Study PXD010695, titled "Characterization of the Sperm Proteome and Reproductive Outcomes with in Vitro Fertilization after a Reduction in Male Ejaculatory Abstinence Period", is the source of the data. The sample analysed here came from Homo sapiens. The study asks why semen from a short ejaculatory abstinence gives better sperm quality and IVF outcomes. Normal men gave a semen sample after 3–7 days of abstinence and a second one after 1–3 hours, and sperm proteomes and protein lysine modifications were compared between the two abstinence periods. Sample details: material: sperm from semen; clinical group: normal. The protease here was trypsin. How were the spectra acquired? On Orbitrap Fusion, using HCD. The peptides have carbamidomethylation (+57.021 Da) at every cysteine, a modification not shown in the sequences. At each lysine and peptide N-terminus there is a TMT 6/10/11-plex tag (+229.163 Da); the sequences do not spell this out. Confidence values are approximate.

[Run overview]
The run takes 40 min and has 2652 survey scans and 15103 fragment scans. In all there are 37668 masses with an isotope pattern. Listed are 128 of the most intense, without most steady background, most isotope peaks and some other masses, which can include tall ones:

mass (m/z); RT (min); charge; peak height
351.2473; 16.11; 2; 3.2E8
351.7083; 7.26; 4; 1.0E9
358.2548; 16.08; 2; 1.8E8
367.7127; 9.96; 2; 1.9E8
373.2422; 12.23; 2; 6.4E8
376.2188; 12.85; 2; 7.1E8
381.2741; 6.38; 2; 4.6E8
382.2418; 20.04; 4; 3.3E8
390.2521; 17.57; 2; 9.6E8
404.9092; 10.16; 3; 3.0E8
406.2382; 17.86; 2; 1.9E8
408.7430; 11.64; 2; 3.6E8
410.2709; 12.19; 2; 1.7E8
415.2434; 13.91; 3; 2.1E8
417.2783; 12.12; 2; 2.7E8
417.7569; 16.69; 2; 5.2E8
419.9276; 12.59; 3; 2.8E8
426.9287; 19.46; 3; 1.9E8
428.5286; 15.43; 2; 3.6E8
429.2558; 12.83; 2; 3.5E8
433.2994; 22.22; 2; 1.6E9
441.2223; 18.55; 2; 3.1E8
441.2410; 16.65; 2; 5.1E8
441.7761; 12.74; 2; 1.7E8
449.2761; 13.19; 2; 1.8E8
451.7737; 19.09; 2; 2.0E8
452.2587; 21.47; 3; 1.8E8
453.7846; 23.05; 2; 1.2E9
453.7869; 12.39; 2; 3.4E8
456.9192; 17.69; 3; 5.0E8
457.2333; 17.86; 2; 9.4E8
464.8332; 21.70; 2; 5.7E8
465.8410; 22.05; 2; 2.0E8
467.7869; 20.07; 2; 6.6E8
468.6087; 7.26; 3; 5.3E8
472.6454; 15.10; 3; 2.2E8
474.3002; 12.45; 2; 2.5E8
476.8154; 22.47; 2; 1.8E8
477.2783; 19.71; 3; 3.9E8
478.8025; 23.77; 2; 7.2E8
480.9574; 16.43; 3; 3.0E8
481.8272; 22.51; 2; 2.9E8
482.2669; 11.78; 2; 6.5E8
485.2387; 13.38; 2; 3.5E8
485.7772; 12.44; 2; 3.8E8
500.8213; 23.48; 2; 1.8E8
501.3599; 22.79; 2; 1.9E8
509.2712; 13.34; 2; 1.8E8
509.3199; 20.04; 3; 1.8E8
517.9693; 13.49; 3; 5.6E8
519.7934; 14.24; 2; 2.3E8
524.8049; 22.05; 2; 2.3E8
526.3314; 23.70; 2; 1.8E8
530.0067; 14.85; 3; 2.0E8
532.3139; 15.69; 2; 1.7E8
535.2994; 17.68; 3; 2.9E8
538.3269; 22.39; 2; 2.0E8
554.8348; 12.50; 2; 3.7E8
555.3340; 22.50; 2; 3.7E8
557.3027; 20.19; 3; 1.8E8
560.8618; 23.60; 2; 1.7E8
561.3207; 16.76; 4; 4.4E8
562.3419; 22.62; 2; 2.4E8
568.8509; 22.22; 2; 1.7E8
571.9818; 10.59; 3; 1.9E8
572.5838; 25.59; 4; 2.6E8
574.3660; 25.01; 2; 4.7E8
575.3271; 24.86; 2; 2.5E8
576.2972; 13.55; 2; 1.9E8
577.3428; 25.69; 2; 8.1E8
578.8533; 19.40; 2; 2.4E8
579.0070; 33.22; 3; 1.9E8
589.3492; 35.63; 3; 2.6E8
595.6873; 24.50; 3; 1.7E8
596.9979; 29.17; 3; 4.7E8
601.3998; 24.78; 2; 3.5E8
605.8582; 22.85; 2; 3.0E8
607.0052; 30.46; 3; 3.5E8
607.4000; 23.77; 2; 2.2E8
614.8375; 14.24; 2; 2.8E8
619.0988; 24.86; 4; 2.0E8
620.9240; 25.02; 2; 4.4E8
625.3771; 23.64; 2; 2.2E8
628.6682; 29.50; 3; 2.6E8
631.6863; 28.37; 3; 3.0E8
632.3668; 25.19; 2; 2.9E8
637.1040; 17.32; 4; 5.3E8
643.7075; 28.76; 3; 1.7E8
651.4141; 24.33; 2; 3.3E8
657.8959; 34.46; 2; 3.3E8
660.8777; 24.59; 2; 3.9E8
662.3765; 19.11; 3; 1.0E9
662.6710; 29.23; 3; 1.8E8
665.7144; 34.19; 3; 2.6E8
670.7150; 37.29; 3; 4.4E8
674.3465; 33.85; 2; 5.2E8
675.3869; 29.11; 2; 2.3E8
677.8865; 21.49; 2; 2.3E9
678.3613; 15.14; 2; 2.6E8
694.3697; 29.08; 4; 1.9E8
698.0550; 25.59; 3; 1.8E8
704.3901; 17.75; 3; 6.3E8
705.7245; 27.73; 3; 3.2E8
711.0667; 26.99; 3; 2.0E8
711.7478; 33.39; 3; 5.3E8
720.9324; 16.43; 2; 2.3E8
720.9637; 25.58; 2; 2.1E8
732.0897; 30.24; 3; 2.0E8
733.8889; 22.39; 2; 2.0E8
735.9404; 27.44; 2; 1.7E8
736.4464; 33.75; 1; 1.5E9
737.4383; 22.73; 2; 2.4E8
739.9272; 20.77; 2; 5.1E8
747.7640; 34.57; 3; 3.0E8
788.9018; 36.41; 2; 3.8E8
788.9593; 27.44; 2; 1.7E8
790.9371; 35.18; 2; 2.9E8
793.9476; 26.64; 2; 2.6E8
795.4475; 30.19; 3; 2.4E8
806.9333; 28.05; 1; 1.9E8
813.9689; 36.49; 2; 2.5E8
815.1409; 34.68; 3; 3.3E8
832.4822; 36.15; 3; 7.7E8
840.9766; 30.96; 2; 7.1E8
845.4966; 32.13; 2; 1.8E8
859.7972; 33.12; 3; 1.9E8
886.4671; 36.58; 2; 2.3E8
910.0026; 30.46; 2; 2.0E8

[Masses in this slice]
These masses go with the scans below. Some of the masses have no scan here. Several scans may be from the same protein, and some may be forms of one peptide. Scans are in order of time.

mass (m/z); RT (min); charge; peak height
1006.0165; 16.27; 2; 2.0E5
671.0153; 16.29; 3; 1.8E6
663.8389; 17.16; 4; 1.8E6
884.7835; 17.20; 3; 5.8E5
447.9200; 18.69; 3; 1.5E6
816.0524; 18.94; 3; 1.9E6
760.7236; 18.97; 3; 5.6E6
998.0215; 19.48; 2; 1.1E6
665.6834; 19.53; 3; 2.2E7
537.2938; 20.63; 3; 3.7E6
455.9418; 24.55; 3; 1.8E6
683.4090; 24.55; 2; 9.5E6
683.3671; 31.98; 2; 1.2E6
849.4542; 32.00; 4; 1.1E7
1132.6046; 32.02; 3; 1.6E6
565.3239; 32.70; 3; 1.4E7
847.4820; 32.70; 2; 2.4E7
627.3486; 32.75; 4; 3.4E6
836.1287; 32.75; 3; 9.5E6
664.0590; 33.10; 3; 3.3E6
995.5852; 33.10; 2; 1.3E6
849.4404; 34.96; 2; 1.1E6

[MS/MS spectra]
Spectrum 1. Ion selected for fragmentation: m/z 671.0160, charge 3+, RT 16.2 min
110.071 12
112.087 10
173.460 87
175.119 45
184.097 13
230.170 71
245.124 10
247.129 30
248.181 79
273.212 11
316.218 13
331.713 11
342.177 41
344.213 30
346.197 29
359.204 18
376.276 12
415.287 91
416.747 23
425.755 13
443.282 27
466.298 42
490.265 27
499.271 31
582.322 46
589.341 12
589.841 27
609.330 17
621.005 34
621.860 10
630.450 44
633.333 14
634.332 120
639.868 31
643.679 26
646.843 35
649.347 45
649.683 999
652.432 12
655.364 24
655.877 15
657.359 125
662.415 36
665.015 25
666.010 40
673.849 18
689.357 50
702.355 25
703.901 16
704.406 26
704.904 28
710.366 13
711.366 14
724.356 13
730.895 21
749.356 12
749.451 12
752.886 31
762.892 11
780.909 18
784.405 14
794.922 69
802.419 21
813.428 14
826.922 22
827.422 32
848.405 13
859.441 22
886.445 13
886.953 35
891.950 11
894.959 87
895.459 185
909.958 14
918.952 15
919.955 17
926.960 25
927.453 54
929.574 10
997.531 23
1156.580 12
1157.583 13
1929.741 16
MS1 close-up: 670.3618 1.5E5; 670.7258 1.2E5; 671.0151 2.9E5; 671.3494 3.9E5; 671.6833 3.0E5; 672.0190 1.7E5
Peak identities: 175.119 [y_1]; 359.204 [y_3]; 634.332 [y_5]; 749.356 [y_6]; 582.322 [y_8++]; 646.843 [y_9++]; 711.366 [y_10++]; 344.213 [b_1]; 443.282 [b_2]; 848.405 [b_5]; 689.357 [b_8++]; 762.892 [b_9++]; 826.922 [b_10++]; 245.124 [y_2-NH3]; 342.177 [y_3-NH3]; 702.355 [y_10-H2O++]; 655.364 [b_4-CH4SO]; 784.405 [b_5-CH4SO]; 909.958 [b_12-H2O++]; 316.218 [a_1]; 415.287 [a_2]; 649.683 [prec-CH4SO+++]; 665.015 [prec-H2O+++]; 112.087 [imm. R-NH3]; 230.170 [intact tag]; 827.422 [b_10++ isotope]
Top candidate: NVM(+15.99)EEGKDFQPSR
P(correct): 99%

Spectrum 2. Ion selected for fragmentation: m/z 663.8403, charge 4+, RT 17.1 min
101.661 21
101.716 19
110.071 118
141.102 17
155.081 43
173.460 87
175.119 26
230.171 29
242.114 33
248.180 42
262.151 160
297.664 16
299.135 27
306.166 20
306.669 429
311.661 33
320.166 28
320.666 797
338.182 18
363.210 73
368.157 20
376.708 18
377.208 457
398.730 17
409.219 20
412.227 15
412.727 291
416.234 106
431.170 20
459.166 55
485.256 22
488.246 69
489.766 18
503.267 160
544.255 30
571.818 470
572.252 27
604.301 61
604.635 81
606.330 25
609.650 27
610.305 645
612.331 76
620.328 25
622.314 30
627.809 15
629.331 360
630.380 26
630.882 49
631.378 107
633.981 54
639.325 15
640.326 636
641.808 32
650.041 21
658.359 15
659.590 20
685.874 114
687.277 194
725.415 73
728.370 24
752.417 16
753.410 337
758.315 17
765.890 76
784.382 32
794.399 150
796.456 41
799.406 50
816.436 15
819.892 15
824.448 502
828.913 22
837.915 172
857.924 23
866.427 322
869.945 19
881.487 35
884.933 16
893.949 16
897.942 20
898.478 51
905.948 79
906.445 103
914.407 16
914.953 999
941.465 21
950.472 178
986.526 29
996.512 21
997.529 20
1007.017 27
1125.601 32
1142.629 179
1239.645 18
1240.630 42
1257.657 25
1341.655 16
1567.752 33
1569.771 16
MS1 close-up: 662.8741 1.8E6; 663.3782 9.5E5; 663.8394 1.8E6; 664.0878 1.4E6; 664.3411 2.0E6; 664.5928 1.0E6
Peak identities: 175.119 [y_1]; 262.151 [y_2]; 488.246 [y_4]; 816.436 [y_7]; 1142.629 [y_11]; 571.818 [y_11++]; 1257.657 [y_12]; 629.331 [y_12++]; 685.874 [y_13++]; 765.890 [y_14++]; 794.399 [y_15++]; 837.915 [y_16++]; 866.427 [y_17++]; 914.953 [y_18++]; 610.305 [y_18+++]; 950.472 [y_19++]; 633.981 [y_19+++]; 1007.017 [y_20++]; 416.234 [b_2]; 503.267 [b_3]; 640.326 [b_4]; 320.666 [b_4++]; 753.410 [b_5]; 377.208 [b_5++]; 824.448 [b_6]; 412.727 [b_6++]; 489.766 [b_8++]; 641.808 [b_11++]; 1567.752 [b_14]; 819.892 [b_15++]; 728.370 [y_6-NH3]; 799.406 [y_7-NH3]; 898.478 [y_8-NH3]; 1125.601 [y_11-NH3]; 1239.645 [y_12-H2O]; 1240.630 [y_12-NH3]; 620.328 [y_12-H2O++]; 1569.771 [y_15-H2O]; 828.913 [y_16-H2O++]; 905.948 [y_18-H2O++]; 906.445 [y_18-NH3++]; 941.465 [y_19-H2O++]; 485.256 [b_3-H2O]; 622.314 [b_4-H2O]; 311.661 [b_4-H2O++]; 612.331 [a_4]; 725.415 [a_5]; 796.456 [a_6]; 659.590 [prec-NH3++++]; 155.081 [int PG]; 242.114 [int PGS]; 299.135 [int PGSG]; 338.182 [int SHL]; 409.219 [int SHLA]; 459.166 [int PGSGC]; 572.252 [int PGSGCI]; 110.071 [imm. H]; 230.171 [intact tag]
Top candidate: ADSHLAPGSGCIDGAVVATRPESR
P(correct): 99%

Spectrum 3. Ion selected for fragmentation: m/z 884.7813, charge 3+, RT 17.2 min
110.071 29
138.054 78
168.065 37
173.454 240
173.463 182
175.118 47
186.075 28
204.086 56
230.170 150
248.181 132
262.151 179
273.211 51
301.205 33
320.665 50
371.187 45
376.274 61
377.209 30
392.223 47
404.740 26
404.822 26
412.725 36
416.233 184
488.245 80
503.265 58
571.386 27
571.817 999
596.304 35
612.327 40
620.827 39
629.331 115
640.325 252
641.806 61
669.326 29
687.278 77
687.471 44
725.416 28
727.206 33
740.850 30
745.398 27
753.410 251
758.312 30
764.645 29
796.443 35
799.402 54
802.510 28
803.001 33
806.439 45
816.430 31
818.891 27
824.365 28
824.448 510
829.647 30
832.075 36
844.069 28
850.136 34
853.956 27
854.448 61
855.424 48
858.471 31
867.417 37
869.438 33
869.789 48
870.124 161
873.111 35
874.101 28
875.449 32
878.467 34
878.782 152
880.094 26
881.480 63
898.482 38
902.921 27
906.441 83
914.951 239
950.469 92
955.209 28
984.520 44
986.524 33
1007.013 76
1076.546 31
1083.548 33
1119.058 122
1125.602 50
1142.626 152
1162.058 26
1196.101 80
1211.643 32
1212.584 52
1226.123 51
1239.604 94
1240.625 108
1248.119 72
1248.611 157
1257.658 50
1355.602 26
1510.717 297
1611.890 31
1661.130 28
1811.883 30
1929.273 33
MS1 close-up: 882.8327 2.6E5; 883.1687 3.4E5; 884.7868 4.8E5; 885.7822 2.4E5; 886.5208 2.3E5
Same neutral mass as scan 2, at another charge and at about the same time. Shared peaks include that scan's y_7, y_11, y_11++, y_12, y_12++, y_18++, y_19++ and y_20++.
Peak identities: 175.118 [y_1]; 262.151 [y_2]; 488.245 [y_4]; 745.398 [y_6]; 816.430 [y_7]; 1142.626 [y_11]; 571.817 [y_11++]; 1257.658 [y_12]; 629.331 [y_12++]; 914.951 [y_18++]; 950.469 [y_19++]; 1007.013 [y_20++]; 1119.058 [y_22++]; 301.205 [b_1]; 416.233 [b_2]; 503.265 [b_3]; 640.325 [b_4]; 320.665 [b_4++]; 753.410 [b_5]; 377.209 [b_5++]; 824.448 [b_6]; 412.725 [b_6++]; 641.806 [b_11++]; 1510.717 [b_13]; 1196.101 [b_22++]; 1239.604 [b_23++]; 799.402 [y_7-NH3]; 898.482 [y_8-NH3]; 1125.602 [y_11-NH3]; 1240.625 [y_12-NH3]; 620.827 [y_12-NH3++]; 1811.883 [y_18-NH3]; 906.441 [y_18-NH3++]; 806.439 [b_6-H2O]; 273.211 [a_1]; 612.327 [a_4]; 725.416 [a_5]; 878.782 [prec-H2O+++]; 110.071 [imm. H]; 230.170 [intact tag]
Top candidate: ADSHLAPGSGCIDGAVVATRPESR
P(correct): 99%

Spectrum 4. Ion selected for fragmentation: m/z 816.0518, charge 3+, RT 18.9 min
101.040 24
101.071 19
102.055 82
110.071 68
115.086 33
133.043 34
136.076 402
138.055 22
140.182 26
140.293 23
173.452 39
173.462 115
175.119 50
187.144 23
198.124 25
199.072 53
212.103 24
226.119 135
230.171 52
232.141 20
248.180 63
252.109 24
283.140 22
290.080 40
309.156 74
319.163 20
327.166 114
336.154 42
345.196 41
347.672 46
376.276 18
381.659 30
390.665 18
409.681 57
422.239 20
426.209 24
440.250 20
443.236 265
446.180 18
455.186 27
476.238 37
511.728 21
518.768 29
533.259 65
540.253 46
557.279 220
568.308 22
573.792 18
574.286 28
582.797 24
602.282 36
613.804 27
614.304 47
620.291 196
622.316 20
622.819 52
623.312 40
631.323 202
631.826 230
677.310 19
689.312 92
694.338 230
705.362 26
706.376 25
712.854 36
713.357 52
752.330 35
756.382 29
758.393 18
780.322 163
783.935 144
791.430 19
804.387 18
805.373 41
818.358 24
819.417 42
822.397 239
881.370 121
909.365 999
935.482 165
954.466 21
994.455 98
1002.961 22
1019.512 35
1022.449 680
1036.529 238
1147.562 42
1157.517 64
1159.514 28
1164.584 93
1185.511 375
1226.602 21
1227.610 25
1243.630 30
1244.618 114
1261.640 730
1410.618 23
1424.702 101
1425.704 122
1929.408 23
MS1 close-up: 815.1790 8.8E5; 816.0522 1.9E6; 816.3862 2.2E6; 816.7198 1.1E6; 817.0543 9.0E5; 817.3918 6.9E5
Peak identities: 175.119 [y_1]; 232.141 [y_2]; 443.236 [y_4]; 557.279 [y_5]; 694.338 [y_6]; 347.672 [y_6++]; 822.397 [y_7]; 935.482 [y_8]; 1036.529 [y_9]; 518.768 [y_9++]; 1164.584 [y_10]; 582.797 [y_10++]; 1261.640 [y_11]; 631.323 [y_11++]; 1424.702 [y_12]; 712.854 [y_12++]; 345.196 [b_1]; 476.238 [b_2]; 533.259 [b_3]; 620.291 [b_4]; 780.322 [b_5]; 909.365 [b_6]; 1022.449 [b_7]; 1185.511 [b_8]; 1410.618 [b_10]; 426.209 [y_4-NH3]; 540.253 [y_5-NH3]; 677.310 [y_6-NH3]; 805.373 [y_7-NH3]; 1147.562 [y_10-NH3]; 573.792 [y_10-H2O++]; 574.286 [y_10-NH3++]; 1243.630 [y_11-H2O]; 1244.618 [y_11-NH3]; 622.316 [y_11-H2O++]; 602.282 [b_4-H2O]; 752.330 [a_5]; 881.370 [a_6]; 994.455 [a_7]; 1157.517 [a_8]; 198.124 [int PQ-CO]; 212.103 [int NP]; 226.119 [int PQ]; 252.109 [int HN]; 290.080 [int CE]; 309.156 [int PQT-H2O]; 327.166 [int PQT]; 440.250 [int PQTI]; 568.308 [int PQTIQ]; 101.071 [imm. Q]; 102.055 [imm. E]; 110.071 [imm. H]; 133.043 [imm. C(cam)]; 136.076 [imm. Y]; 230.171 [intact tag]; 631.826 [y_11++ isotope]; 713.357 [y_12++ isotope]; 1425.704 [y_12 isotope]
Top candidate: DMGSCEIYPQTIQHNPNGR
P(correct): 99%

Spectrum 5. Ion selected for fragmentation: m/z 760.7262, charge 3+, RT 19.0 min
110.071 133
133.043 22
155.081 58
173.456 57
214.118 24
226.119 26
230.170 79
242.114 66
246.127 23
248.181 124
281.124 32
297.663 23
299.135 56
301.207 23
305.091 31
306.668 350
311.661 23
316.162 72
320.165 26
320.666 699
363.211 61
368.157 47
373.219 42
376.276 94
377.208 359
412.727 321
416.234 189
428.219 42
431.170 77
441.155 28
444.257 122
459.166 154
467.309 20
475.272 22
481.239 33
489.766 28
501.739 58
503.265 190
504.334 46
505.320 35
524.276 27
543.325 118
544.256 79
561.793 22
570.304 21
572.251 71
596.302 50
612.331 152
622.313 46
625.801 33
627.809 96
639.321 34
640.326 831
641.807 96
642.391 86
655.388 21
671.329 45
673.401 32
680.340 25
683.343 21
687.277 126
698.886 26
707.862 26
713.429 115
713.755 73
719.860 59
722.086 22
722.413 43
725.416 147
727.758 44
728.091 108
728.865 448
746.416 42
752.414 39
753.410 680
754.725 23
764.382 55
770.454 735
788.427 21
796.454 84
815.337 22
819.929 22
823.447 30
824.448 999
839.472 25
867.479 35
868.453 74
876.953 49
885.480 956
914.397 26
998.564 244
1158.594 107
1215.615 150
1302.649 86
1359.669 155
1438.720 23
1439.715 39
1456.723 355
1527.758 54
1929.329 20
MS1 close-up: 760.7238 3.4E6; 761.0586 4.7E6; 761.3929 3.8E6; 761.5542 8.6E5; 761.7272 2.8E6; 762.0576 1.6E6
Against scan 3, this peptide measures about 372.17 Da lighter. The peaks in common include that scan's b_3, b_4, b_4++, b_5, b_5++, b_6, b_6++ and b_11++. Shifted by that mass, divided by the ion's charge: scan 3's y_7 to 444.257 (y_4 here), y_11 to 770.454 (y_8 here), y_12 to 885.480 (y_9 here), y_18++ to 728.865 (y_15++ here), y_19++ to 764.382 (y_16++ here).
Peak identities: 373.219 [y_3]; 444.257 [y_4]; 543.325 [y_5]; 642.391 [y_6]; 713.429 [y_7]; 770.454 [y_8]; 885.480 [y_9]; 998.564 [y_10]; 1158.594 [y_11]; 1215.615 [y_12]; 1302.649 [y_13]; 1359.669 [y_14]; 680.340 [y_14++]; 1456.723 [y_15]; 728.865 [y_15++]; 1527.758 [y_16]; 764.382 [y_16++]; 301.207 [b_1]; 416.234 [b_2]; 503.265 [b_3]; 640.326 [b_4]; 320.666 [b_4++]; 753.410 [b_5]; 377.208 [b_5++]; 824.448 [b_6]; 412.727 [b_6++]; 489.766 [b_8++]; 561.793 [b_10++]; 641.807 [b_11++]; 214.118 [y_4-NH3++]; 868.453 [y_9-NH3]; 671.329 [y_14-H2O++]; 1438.720 [y_15-H2O]; 719.860 [y_15-H2O++]; 622.313 [b_4-H2O]; 311.661 [b_4-H2O++]; 524.276 [b_9-H2O++]; 475.272 [a_3]; 612.331 [a_4]; 725.416 [a_5]; 796.454 [a_6]; 754.725 [prec-H2O+++]; 155.081 [int PG]; 226.119 [int APG]; 242.114 [int PGS]; 299.135 [int PGSG]; 305.091 [int SGC]; 459.166 [int PGSGC]; 572.251 [int PGSGCI]; 110.071 [imm. H]; 133.043 [imm. C(cam)]; 230.170 [intact tag]; 1439.715 [y_15-H2O isotope]
Top candidate: ADSHLAPGSGCIDGAVVATRP
P(correct): 99%

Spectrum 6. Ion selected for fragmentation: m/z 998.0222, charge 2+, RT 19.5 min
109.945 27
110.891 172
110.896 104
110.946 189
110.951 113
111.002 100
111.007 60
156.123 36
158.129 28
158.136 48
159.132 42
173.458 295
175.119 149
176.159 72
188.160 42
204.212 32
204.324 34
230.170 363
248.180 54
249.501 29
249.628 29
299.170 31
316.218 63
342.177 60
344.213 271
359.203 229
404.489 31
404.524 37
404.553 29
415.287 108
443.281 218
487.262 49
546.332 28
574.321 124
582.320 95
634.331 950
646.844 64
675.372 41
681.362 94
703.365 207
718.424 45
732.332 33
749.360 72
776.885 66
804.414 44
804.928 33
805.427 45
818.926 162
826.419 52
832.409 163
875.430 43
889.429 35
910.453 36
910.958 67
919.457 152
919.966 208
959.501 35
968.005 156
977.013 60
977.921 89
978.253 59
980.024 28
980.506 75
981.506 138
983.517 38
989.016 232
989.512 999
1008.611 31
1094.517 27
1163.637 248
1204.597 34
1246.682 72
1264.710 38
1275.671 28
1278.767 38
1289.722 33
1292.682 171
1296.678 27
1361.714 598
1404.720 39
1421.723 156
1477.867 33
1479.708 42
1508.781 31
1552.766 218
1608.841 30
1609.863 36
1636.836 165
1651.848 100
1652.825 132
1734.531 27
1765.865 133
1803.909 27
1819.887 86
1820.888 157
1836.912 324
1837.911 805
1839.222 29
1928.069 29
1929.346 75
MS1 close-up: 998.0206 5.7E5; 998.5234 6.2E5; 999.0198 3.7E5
Against scan 1, the neutral mass is about 16.00 Da lighter. The peaks in common include scan 1's b_1, b_2, y_1, y_3, y_5, y_6, y_8++ and y_9++. Shifted by that mass, divided by the ion's charge: that scan's b_5 to 832.409, b_8++ to 681.362, b_10++ to 818.926.
Peak identities: 175.119 [y_1]; 359.203 [y_3]; 487.262 [y_4]; 634.331 [y_5]; 749.360 [y_6]; 1163.637 [y_8]; 582.320 [y_8++]; 1292.682 [y_9]; 646.844 [y_9++]; 1421.723 [y_10]; 1552.766 [y_11]; 776.885 [y_11++]; 826.419 [y_12++]; 344.213 [b_1]; 443.281 [b_2]; 574.321 [b_3]; 703.365 [b_4]; 832.409 [b_5]; 889.429 [b_6]; 1246.682 [b_7]; 1361.714 [b_8]; 681.362 [b_8++]; 1508.781 [b_9]; 1636.836 [b_10]; 818.926 [b_10++]; 910.958 [b_12++]; 342.177 [y_3-NH3]; 732.332 [y_6-NH3]; 1803.909 [b_12-NH3]; 316.218 [a_1]; 415.287 [a_2]; 546.332 [a_3]; 675.372 [a_4]; 804.414 [a_5]; 1608.841 [a_10]; 989.016 [prec-H2O++]; 989.512 [prec-NH3++]; 230.170 [intact tag]
Top candidate: NVMEEGKDFQPSR
P(correct): 99%

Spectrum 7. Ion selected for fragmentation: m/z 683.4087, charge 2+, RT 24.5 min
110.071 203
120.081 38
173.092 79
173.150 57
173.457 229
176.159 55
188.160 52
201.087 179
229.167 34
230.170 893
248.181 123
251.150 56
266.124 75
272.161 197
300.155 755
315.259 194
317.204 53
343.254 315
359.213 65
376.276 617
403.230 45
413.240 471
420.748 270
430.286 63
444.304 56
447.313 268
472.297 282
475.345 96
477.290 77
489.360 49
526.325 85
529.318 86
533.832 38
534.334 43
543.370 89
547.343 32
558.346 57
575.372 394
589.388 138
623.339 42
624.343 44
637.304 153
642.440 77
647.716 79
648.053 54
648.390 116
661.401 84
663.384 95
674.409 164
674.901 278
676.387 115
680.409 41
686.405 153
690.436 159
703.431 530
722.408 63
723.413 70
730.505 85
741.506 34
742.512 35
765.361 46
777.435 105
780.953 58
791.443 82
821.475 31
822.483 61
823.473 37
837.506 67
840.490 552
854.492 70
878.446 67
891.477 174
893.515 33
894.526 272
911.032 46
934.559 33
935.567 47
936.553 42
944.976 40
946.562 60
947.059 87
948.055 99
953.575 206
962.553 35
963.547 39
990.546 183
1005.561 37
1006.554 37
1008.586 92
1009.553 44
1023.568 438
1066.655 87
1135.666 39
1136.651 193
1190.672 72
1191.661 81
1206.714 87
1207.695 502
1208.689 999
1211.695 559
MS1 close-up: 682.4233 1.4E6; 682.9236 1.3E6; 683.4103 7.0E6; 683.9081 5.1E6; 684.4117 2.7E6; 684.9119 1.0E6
Peak identities: 376.276 [y_1]; 475.345 [y_2]; 589.388 [y_3]; 690.436 [y_4]; 837.506 [y_5]; 894.526 [y_6]; 1023.568 [y_7]; 343.254 [b_1]; 472.297 [b_2]; 529.318 [b_3]; 676.387 [b_4]; 777.435 [b_5]; 891.477 [b_6]; 990.546 [b_7]; 1005.561 [y_7-H2O]; 315.259 [a_1]; 444.304 [a_2]; 648.390 [a_4]; 962.553 [a_7]; 674.409 [prec-H2O++]; 674.901 [prec-NH3++]; 120.081 [imm. F]; 230.170 [intact tag]
Top candidate: IEGFTNVK
P(correct): 99%
Further peaks fit a co-eluting peptide: EYDQLLK (2+, m/z 683.90): 489.360 [y_2]; 637.304 [b_3]; 730.505 [y_4]; 765.361 [b_4]; 878.446 [b_5]

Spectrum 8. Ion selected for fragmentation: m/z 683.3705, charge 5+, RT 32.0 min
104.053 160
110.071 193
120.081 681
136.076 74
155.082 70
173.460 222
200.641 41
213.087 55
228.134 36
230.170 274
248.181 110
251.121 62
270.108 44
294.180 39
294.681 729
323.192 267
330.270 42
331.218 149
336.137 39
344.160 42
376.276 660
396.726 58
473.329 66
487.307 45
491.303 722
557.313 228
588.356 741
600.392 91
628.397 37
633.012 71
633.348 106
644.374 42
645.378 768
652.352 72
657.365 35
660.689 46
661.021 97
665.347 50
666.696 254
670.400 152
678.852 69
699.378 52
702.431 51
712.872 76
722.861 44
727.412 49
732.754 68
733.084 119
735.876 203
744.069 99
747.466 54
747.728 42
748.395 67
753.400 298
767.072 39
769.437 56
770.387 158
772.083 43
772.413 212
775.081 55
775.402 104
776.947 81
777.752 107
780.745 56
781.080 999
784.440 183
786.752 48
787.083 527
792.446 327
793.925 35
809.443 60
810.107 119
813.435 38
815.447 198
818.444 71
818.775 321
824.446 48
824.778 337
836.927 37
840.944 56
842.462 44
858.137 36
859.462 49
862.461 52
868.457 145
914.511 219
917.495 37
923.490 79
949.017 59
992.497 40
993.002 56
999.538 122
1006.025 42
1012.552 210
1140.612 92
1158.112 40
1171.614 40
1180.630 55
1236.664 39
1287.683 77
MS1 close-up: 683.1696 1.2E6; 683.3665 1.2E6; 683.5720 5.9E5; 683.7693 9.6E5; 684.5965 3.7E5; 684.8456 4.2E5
Peak identities: 376.276 [y_1]; 491.303 [y_2]; 588.356 [y_3]; 294.681 [y_3++]; 645.378 [y_4]; 323.192 [y_4++]; 792.446 [y_5]; 396.726 [y_5++]; 331.218 [b_1]; 557.313 [b_3]; 670.400 [b_4]; 784.440 [b_5]; 1012.552 [b_7]; 1140.612 [b_8]; 1287.683 [b_9]; 712.872 [b_10++]; 770.387 [b_11++]; 949.017 [b_12++]; 633.012 [b_12+++]; 999.538 [b_13++]; 666.696 [b_13+++]; 753.400 [b_15+++]; 787.083 [b_16+++]; 1236.664 [b_17++]; 824.778 [b_17+++]; 1171.614 [b_16-NH3++]; 155.082 [int GP]; 213.087 [int PD]; 228.134 [int LN]; 270.108 [int GPD]; 104.053 [imm. M]; 110.071 [imm. H]; 120.081 [imm. F]; 136.076 [imm. Y]; 230.170 [intact tag]; 633.348 [b_12+++ isotope]
Top candidate: TPELNLDQFHDKTPYTIM(+15.99)FGPDK as its M+2 isotope
P(correct): 85%
Other contenders: TPELNLDQFHDKTP(+15.99)YTIMFGPDK as its M+2 isotope 5%
Positional isomers that this scan does not fully resolve.

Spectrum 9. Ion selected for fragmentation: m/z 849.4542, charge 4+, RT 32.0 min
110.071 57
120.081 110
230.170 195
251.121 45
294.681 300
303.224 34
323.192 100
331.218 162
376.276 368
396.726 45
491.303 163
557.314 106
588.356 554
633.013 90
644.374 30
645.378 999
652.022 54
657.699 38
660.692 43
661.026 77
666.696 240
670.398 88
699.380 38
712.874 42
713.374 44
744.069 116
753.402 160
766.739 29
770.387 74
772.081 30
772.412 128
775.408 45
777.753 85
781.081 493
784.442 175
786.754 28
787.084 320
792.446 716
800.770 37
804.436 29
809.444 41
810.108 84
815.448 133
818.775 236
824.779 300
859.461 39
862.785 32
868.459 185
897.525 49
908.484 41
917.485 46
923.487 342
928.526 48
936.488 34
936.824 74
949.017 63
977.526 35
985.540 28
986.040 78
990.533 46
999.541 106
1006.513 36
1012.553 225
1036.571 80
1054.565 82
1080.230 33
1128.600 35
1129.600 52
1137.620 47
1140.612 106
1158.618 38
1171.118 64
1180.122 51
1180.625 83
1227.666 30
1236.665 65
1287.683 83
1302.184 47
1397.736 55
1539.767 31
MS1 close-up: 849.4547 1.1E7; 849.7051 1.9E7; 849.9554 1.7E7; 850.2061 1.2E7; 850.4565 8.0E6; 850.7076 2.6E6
Peak identities: 376.276 [y_1]; 491.303 [y_2]; 588.356 [y_3]; 294.681 [y_3++]; 645.378 [y_4]; 323.192 [y_4++]; 792.446 [y_5]; 396.726 [y_5++]; 923.487 [y_6]; 1036.571 [y_7]; 1137.620 [y_8]; 1397.736 [y_10]; 928.526 [y_12++]; 986.040 [y_13++]; 657.699 [y_13+++]; 1054.565 [y_14++]; 331.218 [b_1]; 557.314 [b_3]; 670.398 [b_4]; 784.442 [b_5]; 897.525 [b_6]; 1012.553 [b_7]; 1140.612 [b_8]; 1287.683 [b_9]; 712.874 [b_10++]; 1539.767 [b_11]; 770.387 [b_11++]; 949.017 [b_12++]; 633.013 [b_12+++]; 999.541 [b_13++]; 666.696 [b_13+++]; 1129.600 [b_15++]; 753.402 [b_15+++]; 1180.122 [b_16++]; 787.084 [b_16+++]; 1236.665 [b_17++]; 824.779 [b_17+++]; 1302.184 [b_18++]; 868.459 [b_18+++]; 917.485 [b_19+++]; 936.488 [b_20+++]; 977.526 [y_13-NH3++]; 990.533 [b_13-H2O++]; 1171.118 [b_16-H2O++]; 1227.666 [b_17-H2O++]; 303.224 [a_1]; 110.071 [imm. H]; 120.081 [imm. F]; 230.170 [intact tag]; 713.374 [b_10++ isotope]; 936.824 [b_20+++ isotope]; 1180.625 [b_16++ isotope]
Top candidate: TPELNLDQFHDKTPYTIMFGPDK
P(correct): 99%

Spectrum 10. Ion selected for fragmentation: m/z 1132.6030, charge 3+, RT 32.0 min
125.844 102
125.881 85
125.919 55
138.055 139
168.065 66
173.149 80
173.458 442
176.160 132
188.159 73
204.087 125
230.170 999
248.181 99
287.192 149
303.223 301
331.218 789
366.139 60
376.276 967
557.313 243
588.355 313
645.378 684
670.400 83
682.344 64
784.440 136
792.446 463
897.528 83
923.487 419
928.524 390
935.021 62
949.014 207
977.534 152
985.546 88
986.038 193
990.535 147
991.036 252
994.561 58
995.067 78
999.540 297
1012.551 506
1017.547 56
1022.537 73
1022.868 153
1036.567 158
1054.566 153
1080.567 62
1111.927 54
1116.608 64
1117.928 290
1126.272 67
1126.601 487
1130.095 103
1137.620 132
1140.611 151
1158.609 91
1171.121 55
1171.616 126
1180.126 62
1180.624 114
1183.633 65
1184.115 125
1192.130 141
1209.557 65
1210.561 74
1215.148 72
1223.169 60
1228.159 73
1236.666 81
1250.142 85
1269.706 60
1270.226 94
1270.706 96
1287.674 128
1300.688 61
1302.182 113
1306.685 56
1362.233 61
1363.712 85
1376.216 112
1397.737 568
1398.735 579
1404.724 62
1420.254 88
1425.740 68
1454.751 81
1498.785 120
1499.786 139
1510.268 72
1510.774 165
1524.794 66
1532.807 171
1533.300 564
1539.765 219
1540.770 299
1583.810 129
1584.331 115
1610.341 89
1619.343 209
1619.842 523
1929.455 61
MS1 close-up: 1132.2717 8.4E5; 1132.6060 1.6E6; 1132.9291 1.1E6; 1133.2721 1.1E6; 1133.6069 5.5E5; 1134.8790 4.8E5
Peak identities: 376.276 [y_1]; 588.355 [y_3]; 645.378 [y_4]; 792.446 [y_5]; 923.487 [y_6]; 1036.567 [y_7]; 1137.620 [y_8]; 1300.688 [y_9]; 1397.737 [y_10]; 1498.785 [y_11]; 928.524 [y_12++]; 986.038 [y_13++]; 1054.566 [y_14++]; 1192.130 [y_16++]; 1532.807 [y_22++]; 331.218 [b_1]; 557.313 [b_3]; 670.400 [b_4]; 784.440 [b_5]; 897.528 [b_6]; 1012.551 [b_7]; 1140.611 [b_8]; 1287.674 [b_9]; 1539.765 [b_11]; 949.014 [b_12++]; 999.540 [b_13++]; 1180.126 [b_16++]; 1236.666 [b_17++]; 1302.182 [b_18++]; 1510.268 [b_22++]; 990.535 [b_13-H2O++]; 1171.121 [b_16-H2O++]; 1171.616 [b_16-NH3++]; 1228.159 [b_17-NH3++]; 303.223 [a_1]; 1126.272 [prec-H2O+++]; 1126.601 [prec-NH3+++]; 682.344 [int PELNLD]; 230.170 [intact tag]; 991.036 [b_13-H2O++ isotope]; 1180.624 [b_16++ isotope]; 1398.735 [y_10 isotope]; 1499.786 [y_11 isotope]; 1510.774 [b_22++ isotope]; 1533.300 [y_22++ isotope]; 1540.770 [b_11 isotope]
Top candidate: TPELNLDQFHDKTPYTIMFGPDK as its M+1 isotope
P(correct): 99%

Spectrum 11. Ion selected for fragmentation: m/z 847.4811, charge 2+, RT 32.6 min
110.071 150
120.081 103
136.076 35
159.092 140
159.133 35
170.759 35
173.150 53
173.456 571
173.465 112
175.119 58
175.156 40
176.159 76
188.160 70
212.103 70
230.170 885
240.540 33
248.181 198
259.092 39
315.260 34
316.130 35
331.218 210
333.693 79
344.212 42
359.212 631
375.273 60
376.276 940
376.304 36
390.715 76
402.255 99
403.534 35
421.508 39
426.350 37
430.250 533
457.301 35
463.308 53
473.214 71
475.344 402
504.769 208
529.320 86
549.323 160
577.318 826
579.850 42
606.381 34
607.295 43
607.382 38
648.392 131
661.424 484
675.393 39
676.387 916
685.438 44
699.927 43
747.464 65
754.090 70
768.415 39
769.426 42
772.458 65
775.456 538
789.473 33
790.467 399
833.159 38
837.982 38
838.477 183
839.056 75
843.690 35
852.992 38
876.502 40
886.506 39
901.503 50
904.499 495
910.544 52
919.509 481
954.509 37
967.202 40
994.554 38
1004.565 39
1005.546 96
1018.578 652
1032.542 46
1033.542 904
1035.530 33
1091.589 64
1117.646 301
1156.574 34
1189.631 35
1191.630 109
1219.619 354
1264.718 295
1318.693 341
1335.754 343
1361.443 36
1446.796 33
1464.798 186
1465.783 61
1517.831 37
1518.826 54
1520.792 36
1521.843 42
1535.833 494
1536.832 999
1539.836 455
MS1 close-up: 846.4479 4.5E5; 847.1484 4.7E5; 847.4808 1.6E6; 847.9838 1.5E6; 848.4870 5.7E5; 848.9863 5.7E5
Peak identities: 376.276 [y_1]; 475.344 [y_2]; 661.424 [y_3]; 790.467 [y_4]; 919.509 [y_5]; 1018.578 [y_6]; 1117.646 [y_7]; 1264.718 [y_8]; 1335.754 [y_9]; 359.212 [b_1]; 430.250 [b_2]; 577.318 [b_3]; 676.387 [b_4]; 775.456 [b_5]; 904.499 [b_6]; 1033.542 [b_7]; 1219.619 [b_8]; 1318.693 [b_9]; 772.458 [y_4-H2O]; 901.503 [y_5-H2O]; 331.218 [a_1]; 402.255 [a_2]; 549.323 [a_3]; 648.392 [a_4]; 747.464 [a_5]; 876.502 [a_6]; 1005.546 [a_7]; 1191.630 [a_8]; 838.477 [prec-H2O++]; 259.092 [int EE]; 316.130 [int EW]; 120.081 [imm. F]; 159.092 [imm. W]; 230.170 [intact tag]
Top candidate: EAFVVEEWVK
P(correct): 99%

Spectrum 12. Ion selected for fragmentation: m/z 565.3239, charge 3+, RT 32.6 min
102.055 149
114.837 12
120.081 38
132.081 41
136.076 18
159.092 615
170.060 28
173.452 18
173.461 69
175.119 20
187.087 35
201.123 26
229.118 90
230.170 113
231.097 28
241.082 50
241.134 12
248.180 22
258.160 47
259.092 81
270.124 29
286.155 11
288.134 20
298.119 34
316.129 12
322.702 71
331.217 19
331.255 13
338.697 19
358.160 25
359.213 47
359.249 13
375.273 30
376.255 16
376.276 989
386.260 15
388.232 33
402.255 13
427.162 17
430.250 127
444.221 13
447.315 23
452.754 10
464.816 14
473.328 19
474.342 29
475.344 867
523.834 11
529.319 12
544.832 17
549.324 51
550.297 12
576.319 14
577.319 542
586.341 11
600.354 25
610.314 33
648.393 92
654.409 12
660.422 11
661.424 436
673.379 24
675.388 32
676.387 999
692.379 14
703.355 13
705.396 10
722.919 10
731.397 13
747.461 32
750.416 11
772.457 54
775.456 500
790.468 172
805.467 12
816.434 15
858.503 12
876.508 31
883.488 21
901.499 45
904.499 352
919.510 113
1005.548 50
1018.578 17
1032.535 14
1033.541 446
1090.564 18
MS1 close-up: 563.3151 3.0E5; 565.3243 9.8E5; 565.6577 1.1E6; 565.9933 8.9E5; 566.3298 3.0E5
The same neutral mass as scan 11, at another charge and at about the same time. The peaks in common include that scan's b_6, b_7, y_1, y_2, y_3, y_4, y_5 and y_6.
Peak identities: 376.276 [y_1]; 475.344 [y_2]; 661.424 [y_3]; 331.217 [y_3++]; 790.468 [y_4]; 919.510 [y_5]; 1018.578 [y_6]; 359.213 [b_1]; 430.250 [b_2]; 577.319 [b_3]; 676.387 [b_4]; 775.456 [b_5]; 904.499 [b_6]; 1033.541 [b_7]; 359.249 [y_1-NH3]; 322.702 [y_3-NH3++]; 772.457 [y_4-H2O]; 901.499 [y_5-H2O]; 402.255 [a_2]; 549.324 [a_3]; 648.393 [a_4]; 747.461 [a_5]; 876.508 [a_6]; 1005.548 [a_7]; 201.123 [int VE-CO]; 229.118 [int VE]; 231.097 [int EE-CO]; 241.082 [int EE-H2O]; 258.160 [int WV-CO]; 259.092 [int EE]; 286.155 [int WV]; 288.134 [int EW-CO]; 298.119 [int EW-H2O]; 316.129 [int EW]; 358.160 [int VEE]; 102.055 [imm. E]; 120.081 [imm. F]; 159.092 [imm. W]; 230.170 [intact tag]
Top candidate: EAFVVEEWVK
P(correct): 99%
Further peaks fit a co-eluting peptide: DIAAMTNSLFIDR (3+, m/z 565.97): 175.119 [y_1]; 529.319 [b_3]; 550.297 [y_4]; 600.354 [b_4]; 731.397 [b_5]; 750.416 [y_6]

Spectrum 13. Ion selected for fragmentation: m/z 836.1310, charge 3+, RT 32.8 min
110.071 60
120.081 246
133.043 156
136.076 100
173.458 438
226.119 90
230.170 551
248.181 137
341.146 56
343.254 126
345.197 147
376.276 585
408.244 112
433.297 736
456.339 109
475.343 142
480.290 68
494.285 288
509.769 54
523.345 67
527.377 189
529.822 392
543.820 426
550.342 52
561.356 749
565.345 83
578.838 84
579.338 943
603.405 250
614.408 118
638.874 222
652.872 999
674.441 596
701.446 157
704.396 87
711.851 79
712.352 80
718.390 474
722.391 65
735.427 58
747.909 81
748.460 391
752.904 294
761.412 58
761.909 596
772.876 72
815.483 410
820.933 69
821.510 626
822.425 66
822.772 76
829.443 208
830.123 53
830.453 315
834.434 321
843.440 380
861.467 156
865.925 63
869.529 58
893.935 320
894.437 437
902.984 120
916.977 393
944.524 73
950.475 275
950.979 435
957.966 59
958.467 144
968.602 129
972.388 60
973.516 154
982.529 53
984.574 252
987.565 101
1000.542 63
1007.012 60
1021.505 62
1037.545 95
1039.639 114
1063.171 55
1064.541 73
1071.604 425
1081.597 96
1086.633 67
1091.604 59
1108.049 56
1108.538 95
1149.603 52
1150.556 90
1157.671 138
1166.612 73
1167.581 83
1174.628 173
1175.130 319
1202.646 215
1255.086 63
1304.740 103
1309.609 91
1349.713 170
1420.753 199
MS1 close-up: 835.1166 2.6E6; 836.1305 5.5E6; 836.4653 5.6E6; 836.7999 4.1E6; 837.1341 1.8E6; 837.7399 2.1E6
Peak identities: 376.276 [y_1]; 433.297 [y_2]; 561.356 [y_3]; 674.441 [y_4]; 821.510 [y_5]; 984.574 [y_6]; 1071.604 [y_7]; 1202.646 [y_8]; 1349.713 [y_9]; 1420.753 [y_10]; 1081.597 [y_15++]; 345.197 [b_1]; 987.565 [b_5]; 494.285 [b_5++]; 1086.633 [b_6]; 543.820 [b_6++]; 1157.671 [b_7]; 579.338 [b_7++]; 1304.740 [b_8]; 652.872 [b_8++]; 718.390 [b_9++]; 761.909 [b_10++]; 843.440 [b_11++]; 916.977 [b_12++]; 973.516 [b_13++]; 1037.545 [b_14++]; 752.904 [b_10-H2O++]; 834.434 [b_11-H2O++]; 830.123 [prec-H2O+++]; 830.453 [prec-NH3+++]; 120.081 [imm. F]; 136.076 [imm. Y]; 230.170 [intact tag]
Top candidate: DGKNNVAFMSYFLQGK
P(correct): 99%

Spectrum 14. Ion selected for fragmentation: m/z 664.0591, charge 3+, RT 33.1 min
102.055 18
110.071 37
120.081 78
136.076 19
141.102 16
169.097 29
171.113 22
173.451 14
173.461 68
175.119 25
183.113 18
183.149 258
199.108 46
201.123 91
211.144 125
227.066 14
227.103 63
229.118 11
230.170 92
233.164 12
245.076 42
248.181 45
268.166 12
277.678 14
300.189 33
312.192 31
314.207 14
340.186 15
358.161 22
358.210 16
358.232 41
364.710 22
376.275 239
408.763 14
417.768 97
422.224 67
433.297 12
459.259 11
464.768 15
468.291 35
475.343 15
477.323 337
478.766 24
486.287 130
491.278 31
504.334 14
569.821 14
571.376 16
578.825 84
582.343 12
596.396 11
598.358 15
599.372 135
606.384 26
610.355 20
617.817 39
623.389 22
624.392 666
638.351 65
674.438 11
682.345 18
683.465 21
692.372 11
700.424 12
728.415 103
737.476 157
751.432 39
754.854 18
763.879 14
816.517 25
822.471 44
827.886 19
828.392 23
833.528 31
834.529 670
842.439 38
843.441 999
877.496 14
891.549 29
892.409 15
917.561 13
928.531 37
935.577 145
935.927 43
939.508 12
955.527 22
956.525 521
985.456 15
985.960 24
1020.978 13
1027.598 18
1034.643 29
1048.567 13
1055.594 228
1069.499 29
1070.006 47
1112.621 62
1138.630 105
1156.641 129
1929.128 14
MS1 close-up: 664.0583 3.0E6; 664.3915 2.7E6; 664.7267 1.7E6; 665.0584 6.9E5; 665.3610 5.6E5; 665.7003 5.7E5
Peak identities: 376.275 [y_1]; 477.323 [y_2]; 624.392 [y_3]; 737.476 [y_4]; 834.529 [y_5]; 417.768 [y_5++]; 935.577 [y_6]; 468.291 [y_6++]; 1034.643 [y_7]; 358.232 [b_1]; 486.287 [b_2]; 599.372 [b_3]; 728.415 [b_4]; 843.441 [b_5]; 956.525 [b_6]; 1055.594 [b_7]; 1156.641 [b_8]; 606.384 [y_3-H2O]; 816.517 [y_5-H2O]; 408.763 [y_5-H2O++]; 917.561 [y_6-H2O]; 582.343 [b_3-NH3]; 1138.630 [b_8-H2O]; 571.376 [a_3]; 700.424 [a_4]; 928.531 [a_6]; 1027.598 [a_7]; 171.113 [int TP-CO]; 183.113 [int VT-H2O]; 183.149 [int PI-CO]; 199.108 [int TP]; 201.123 [int VT]; 211.144 [int PI]; 227.066 [int ED-H2O]; 229.118 [int DI]; 245.076 [int ED]; 312.192 [int TPI]; 314.207 [int IVT]; 358.161 [int LED]; 358.210 [int PIF]; 459.259 [int TPIF]; 102.055 [imm. E]; 120.081 [imm. F]; 230.170 [intact tag]
Top candidate: QQLEDIVTPIFTK
P(correct): 99%

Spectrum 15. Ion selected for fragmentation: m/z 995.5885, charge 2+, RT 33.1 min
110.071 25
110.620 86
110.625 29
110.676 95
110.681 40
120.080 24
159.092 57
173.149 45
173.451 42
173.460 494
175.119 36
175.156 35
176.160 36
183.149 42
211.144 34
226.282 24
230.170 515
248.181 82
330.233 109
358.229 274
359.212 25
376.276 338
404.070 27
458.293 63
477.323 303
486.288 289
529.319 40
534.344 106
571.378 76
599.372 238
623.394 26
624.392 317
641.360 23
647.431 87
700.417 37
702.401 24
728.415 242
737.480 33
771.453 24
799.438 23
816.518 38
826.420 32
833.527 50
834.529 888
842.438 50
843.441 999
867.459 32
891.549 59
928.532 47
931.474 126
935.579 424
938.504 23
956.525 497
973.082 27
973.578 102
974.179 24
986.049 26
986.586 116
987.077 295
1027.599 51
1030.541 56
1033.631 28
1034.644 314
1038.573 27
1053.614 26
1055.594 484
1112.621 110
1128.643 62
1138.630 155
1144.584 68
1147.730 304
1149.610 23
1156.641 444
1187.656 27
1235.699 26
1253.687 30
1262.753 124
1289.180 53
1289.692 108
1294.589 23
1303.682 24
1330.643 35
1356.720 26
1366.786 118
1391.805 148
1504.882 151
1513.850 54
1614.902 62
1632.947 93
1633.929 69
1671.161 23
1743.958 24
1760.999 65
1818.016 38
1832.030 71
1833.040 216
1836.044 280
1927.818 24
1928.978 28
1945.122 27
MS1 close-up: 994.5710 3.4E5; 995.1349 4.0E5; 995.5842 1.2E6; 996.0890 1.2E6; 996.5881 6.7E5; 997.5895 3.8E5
The same neutral mass as scan 14, at another charge and at about the same time. Recurring here: that scan's b_8, y_1, y_2, y_3, y_4, y_5, y_6 and y_7.
Peak identities: 376.276 [y_1]; 477.323 [y_2]; 624.392 [y_3]; 737.480 [y_4]; 834.529 [y_5]; 935.579 [y_6]; 1034.644 [y_7]; 1147.730 [y_8]; 1262.753 [y_9]; 1391.805 [y_10]; 1504.882 [y_11]; 1632.947 [y_12]; 358.229 [b_1]; 486.288 [b_2]; 599.372 [b_3]; 728.415 [b_4]; 843.441 [b_5]; 956.525 [b_6]; 1055.594 [b_7]; 1156.641 [b_8]; 1253.687 [b_9]; 1366.786 [b_10]; 1513.850 [b_11]; 1614.902 [b_12]; 816.518 [y_5-H2O]; 826.420 [b_5-NH3]; 1038.573 [b_7-NH3]; 1138.630 [b_8-H2O]; 330.233 [a_1]; 458.293 [a_2]; 571.378 [a_3]; 700.417 [a_4]; 928.532 [a_6]; 1027.599 [a_7]; 1128.643 [a_8]; 986.586 [prec-H2O++]; 987.077 [prec-NH3++]; 183.149 [int PI-CO]; 211.144 [int PI]; 120.080 [imm. F]; 230.170 [intact tag]
Top candidate: QQLEDIVTPIFTK
P(correct): 99%

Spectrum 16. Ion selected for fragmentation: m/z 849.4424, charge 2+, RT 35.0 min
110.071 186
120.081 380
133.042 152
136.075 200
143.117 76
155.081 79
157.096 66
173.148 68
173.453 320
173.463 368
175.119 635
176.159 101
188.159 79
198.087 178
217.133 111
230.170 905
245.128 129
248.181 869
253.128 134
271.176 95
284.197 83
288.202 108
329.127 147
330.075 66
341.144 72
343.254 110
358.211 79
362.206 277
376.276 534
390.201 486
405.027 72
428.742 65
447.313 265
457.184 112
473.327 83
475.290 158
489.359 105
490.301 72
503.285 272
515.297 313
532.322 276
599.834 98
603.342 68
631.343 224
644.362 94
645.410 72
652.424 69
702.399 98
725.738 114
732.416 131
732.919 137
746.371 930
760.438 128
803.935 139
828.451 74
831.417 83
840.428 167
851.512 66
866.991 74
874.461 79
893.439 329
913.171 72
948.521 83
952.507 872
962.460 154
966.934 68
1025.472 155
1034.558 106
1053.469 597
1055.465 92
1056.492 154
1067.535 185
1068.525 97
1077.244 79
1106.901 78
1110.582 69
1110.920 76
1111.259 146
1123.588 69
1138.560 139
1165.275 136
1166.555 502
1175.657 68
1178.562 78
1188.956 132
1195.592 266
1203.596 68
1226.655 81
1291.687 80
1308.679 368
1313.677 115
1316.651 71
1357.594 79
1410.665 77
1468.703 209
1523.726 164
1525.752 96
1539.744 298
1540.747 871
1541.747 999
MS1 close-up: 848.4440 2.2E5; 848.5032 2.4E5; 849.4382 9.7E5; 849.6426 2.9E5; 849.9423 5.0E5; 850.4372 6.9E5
Peak identities: 175.119 [y_1]; 288.202 [y_2]; 532.322 [y_4]; 645.410 [y_5]; 952.507 [y_7]; 1067.535 [y_8]; 1195.592 [y_9]; 1308.679 [y_10]; 390.201 [b_1]; 503.285 [b_2]; 631.343 [b_3]; 746.371 [b_4]; 893.439 [b_5]; 1053.469 [b_6]; 1166.555 [b_7]; 1410.665 [b_9]; 271.176 [y_2-NH3]; 515.297 [y_4-NH3]; 1178.562 [y_9-NH3]; 362.206 [a_1]; 475.290 [a_2]; 603.342 [a_3]; 1025.472 [a_6]; 1138.560 [a_7]; 840.428 [prec-H2O++]; 358.211 [int LPF]; 120.081 [imm. F]; 133.042 [imm. C(cam)]; 230.170 [intact tag]
Top candidate: CLQDFCLPFLR
P(correct): 99%

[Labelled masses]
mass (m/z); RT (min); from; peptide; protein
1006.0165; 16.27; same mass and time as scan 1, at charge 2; NVM(+15.99)EEGKDFQPSR; COPB2
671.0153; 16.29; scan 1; NVM(+15.99)EEGKDFQPSR; COPB2
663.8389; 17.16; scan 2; ADSHLAPGSGCIDGAVVATRPESR; RBAKDN
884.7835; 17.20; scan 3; ADSHLAPGSGCIDGAVVATRPESR; RBAKDN
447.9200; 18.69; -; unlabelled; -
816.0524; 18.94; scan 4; DMGSCEIYPQTIQHNPNGR; COPB2
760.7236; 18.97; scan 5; ADSHLAPGSGCIDGAVVATRP; RBAKDN
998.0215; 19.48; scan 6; NVMEEGKDFQPSR; COPB2
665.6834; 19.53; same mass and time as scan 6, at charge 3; NVMEEGKDFQPSR; COPB2
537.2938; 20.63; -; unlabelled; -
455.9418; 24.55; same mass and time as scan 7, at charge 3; IEGFTNVK; GIPC1
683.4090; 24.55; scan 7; IEGFTNVK; GIPC1
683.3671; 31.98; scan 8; TPELNLDQFHDKTPYTIM(+15.99)FGPDK as its M+2 isotope (site uncertain); CANX
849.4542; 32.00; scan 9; TPELNLDQFHDKTPYTIMFGPDK; CANX
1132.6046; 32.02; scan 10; TPELNLDQFHDKTPYTIMFGPDK as its M+1 isotope; CANX
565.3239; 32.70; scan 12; EAFVVEEWVK; COPB2
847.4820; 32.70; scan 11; EAFVVEEWVK; COPB2
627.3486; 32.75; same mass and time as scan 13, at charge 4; DGKNNVAFMSYFLQGK; COPB2
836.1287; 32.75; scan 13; DGKNNVAFMSYFLQGK; COPB2
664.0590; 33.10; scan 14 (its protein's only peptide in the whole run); QQLEDIVTPIFTK; ANKRD45 (rests on one peptide)
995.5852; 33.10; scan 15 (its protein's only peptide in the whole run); QQLEDIVTPIFTK; ANKRD45 (rests on one peptide)
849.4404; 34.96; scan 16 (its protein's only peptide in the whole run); CLQDFCLPFLR; UBR3 (rests on one peptide)

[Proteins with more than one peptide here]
- Scans 1, 4, 6, 11, 12 and 13: 4 peptides of Coatomer subunit beta' (COPB2, P35606). These scans cover residues 347-365, 722-737, 803-812 and 834-846 of its 906 residues.
- Scans 2, 3 and 5: 2 peptides of RBAK downstream neighbor protein (RBAKDN, A6NC62). These scans cover residues 51-74 of its 81 residues.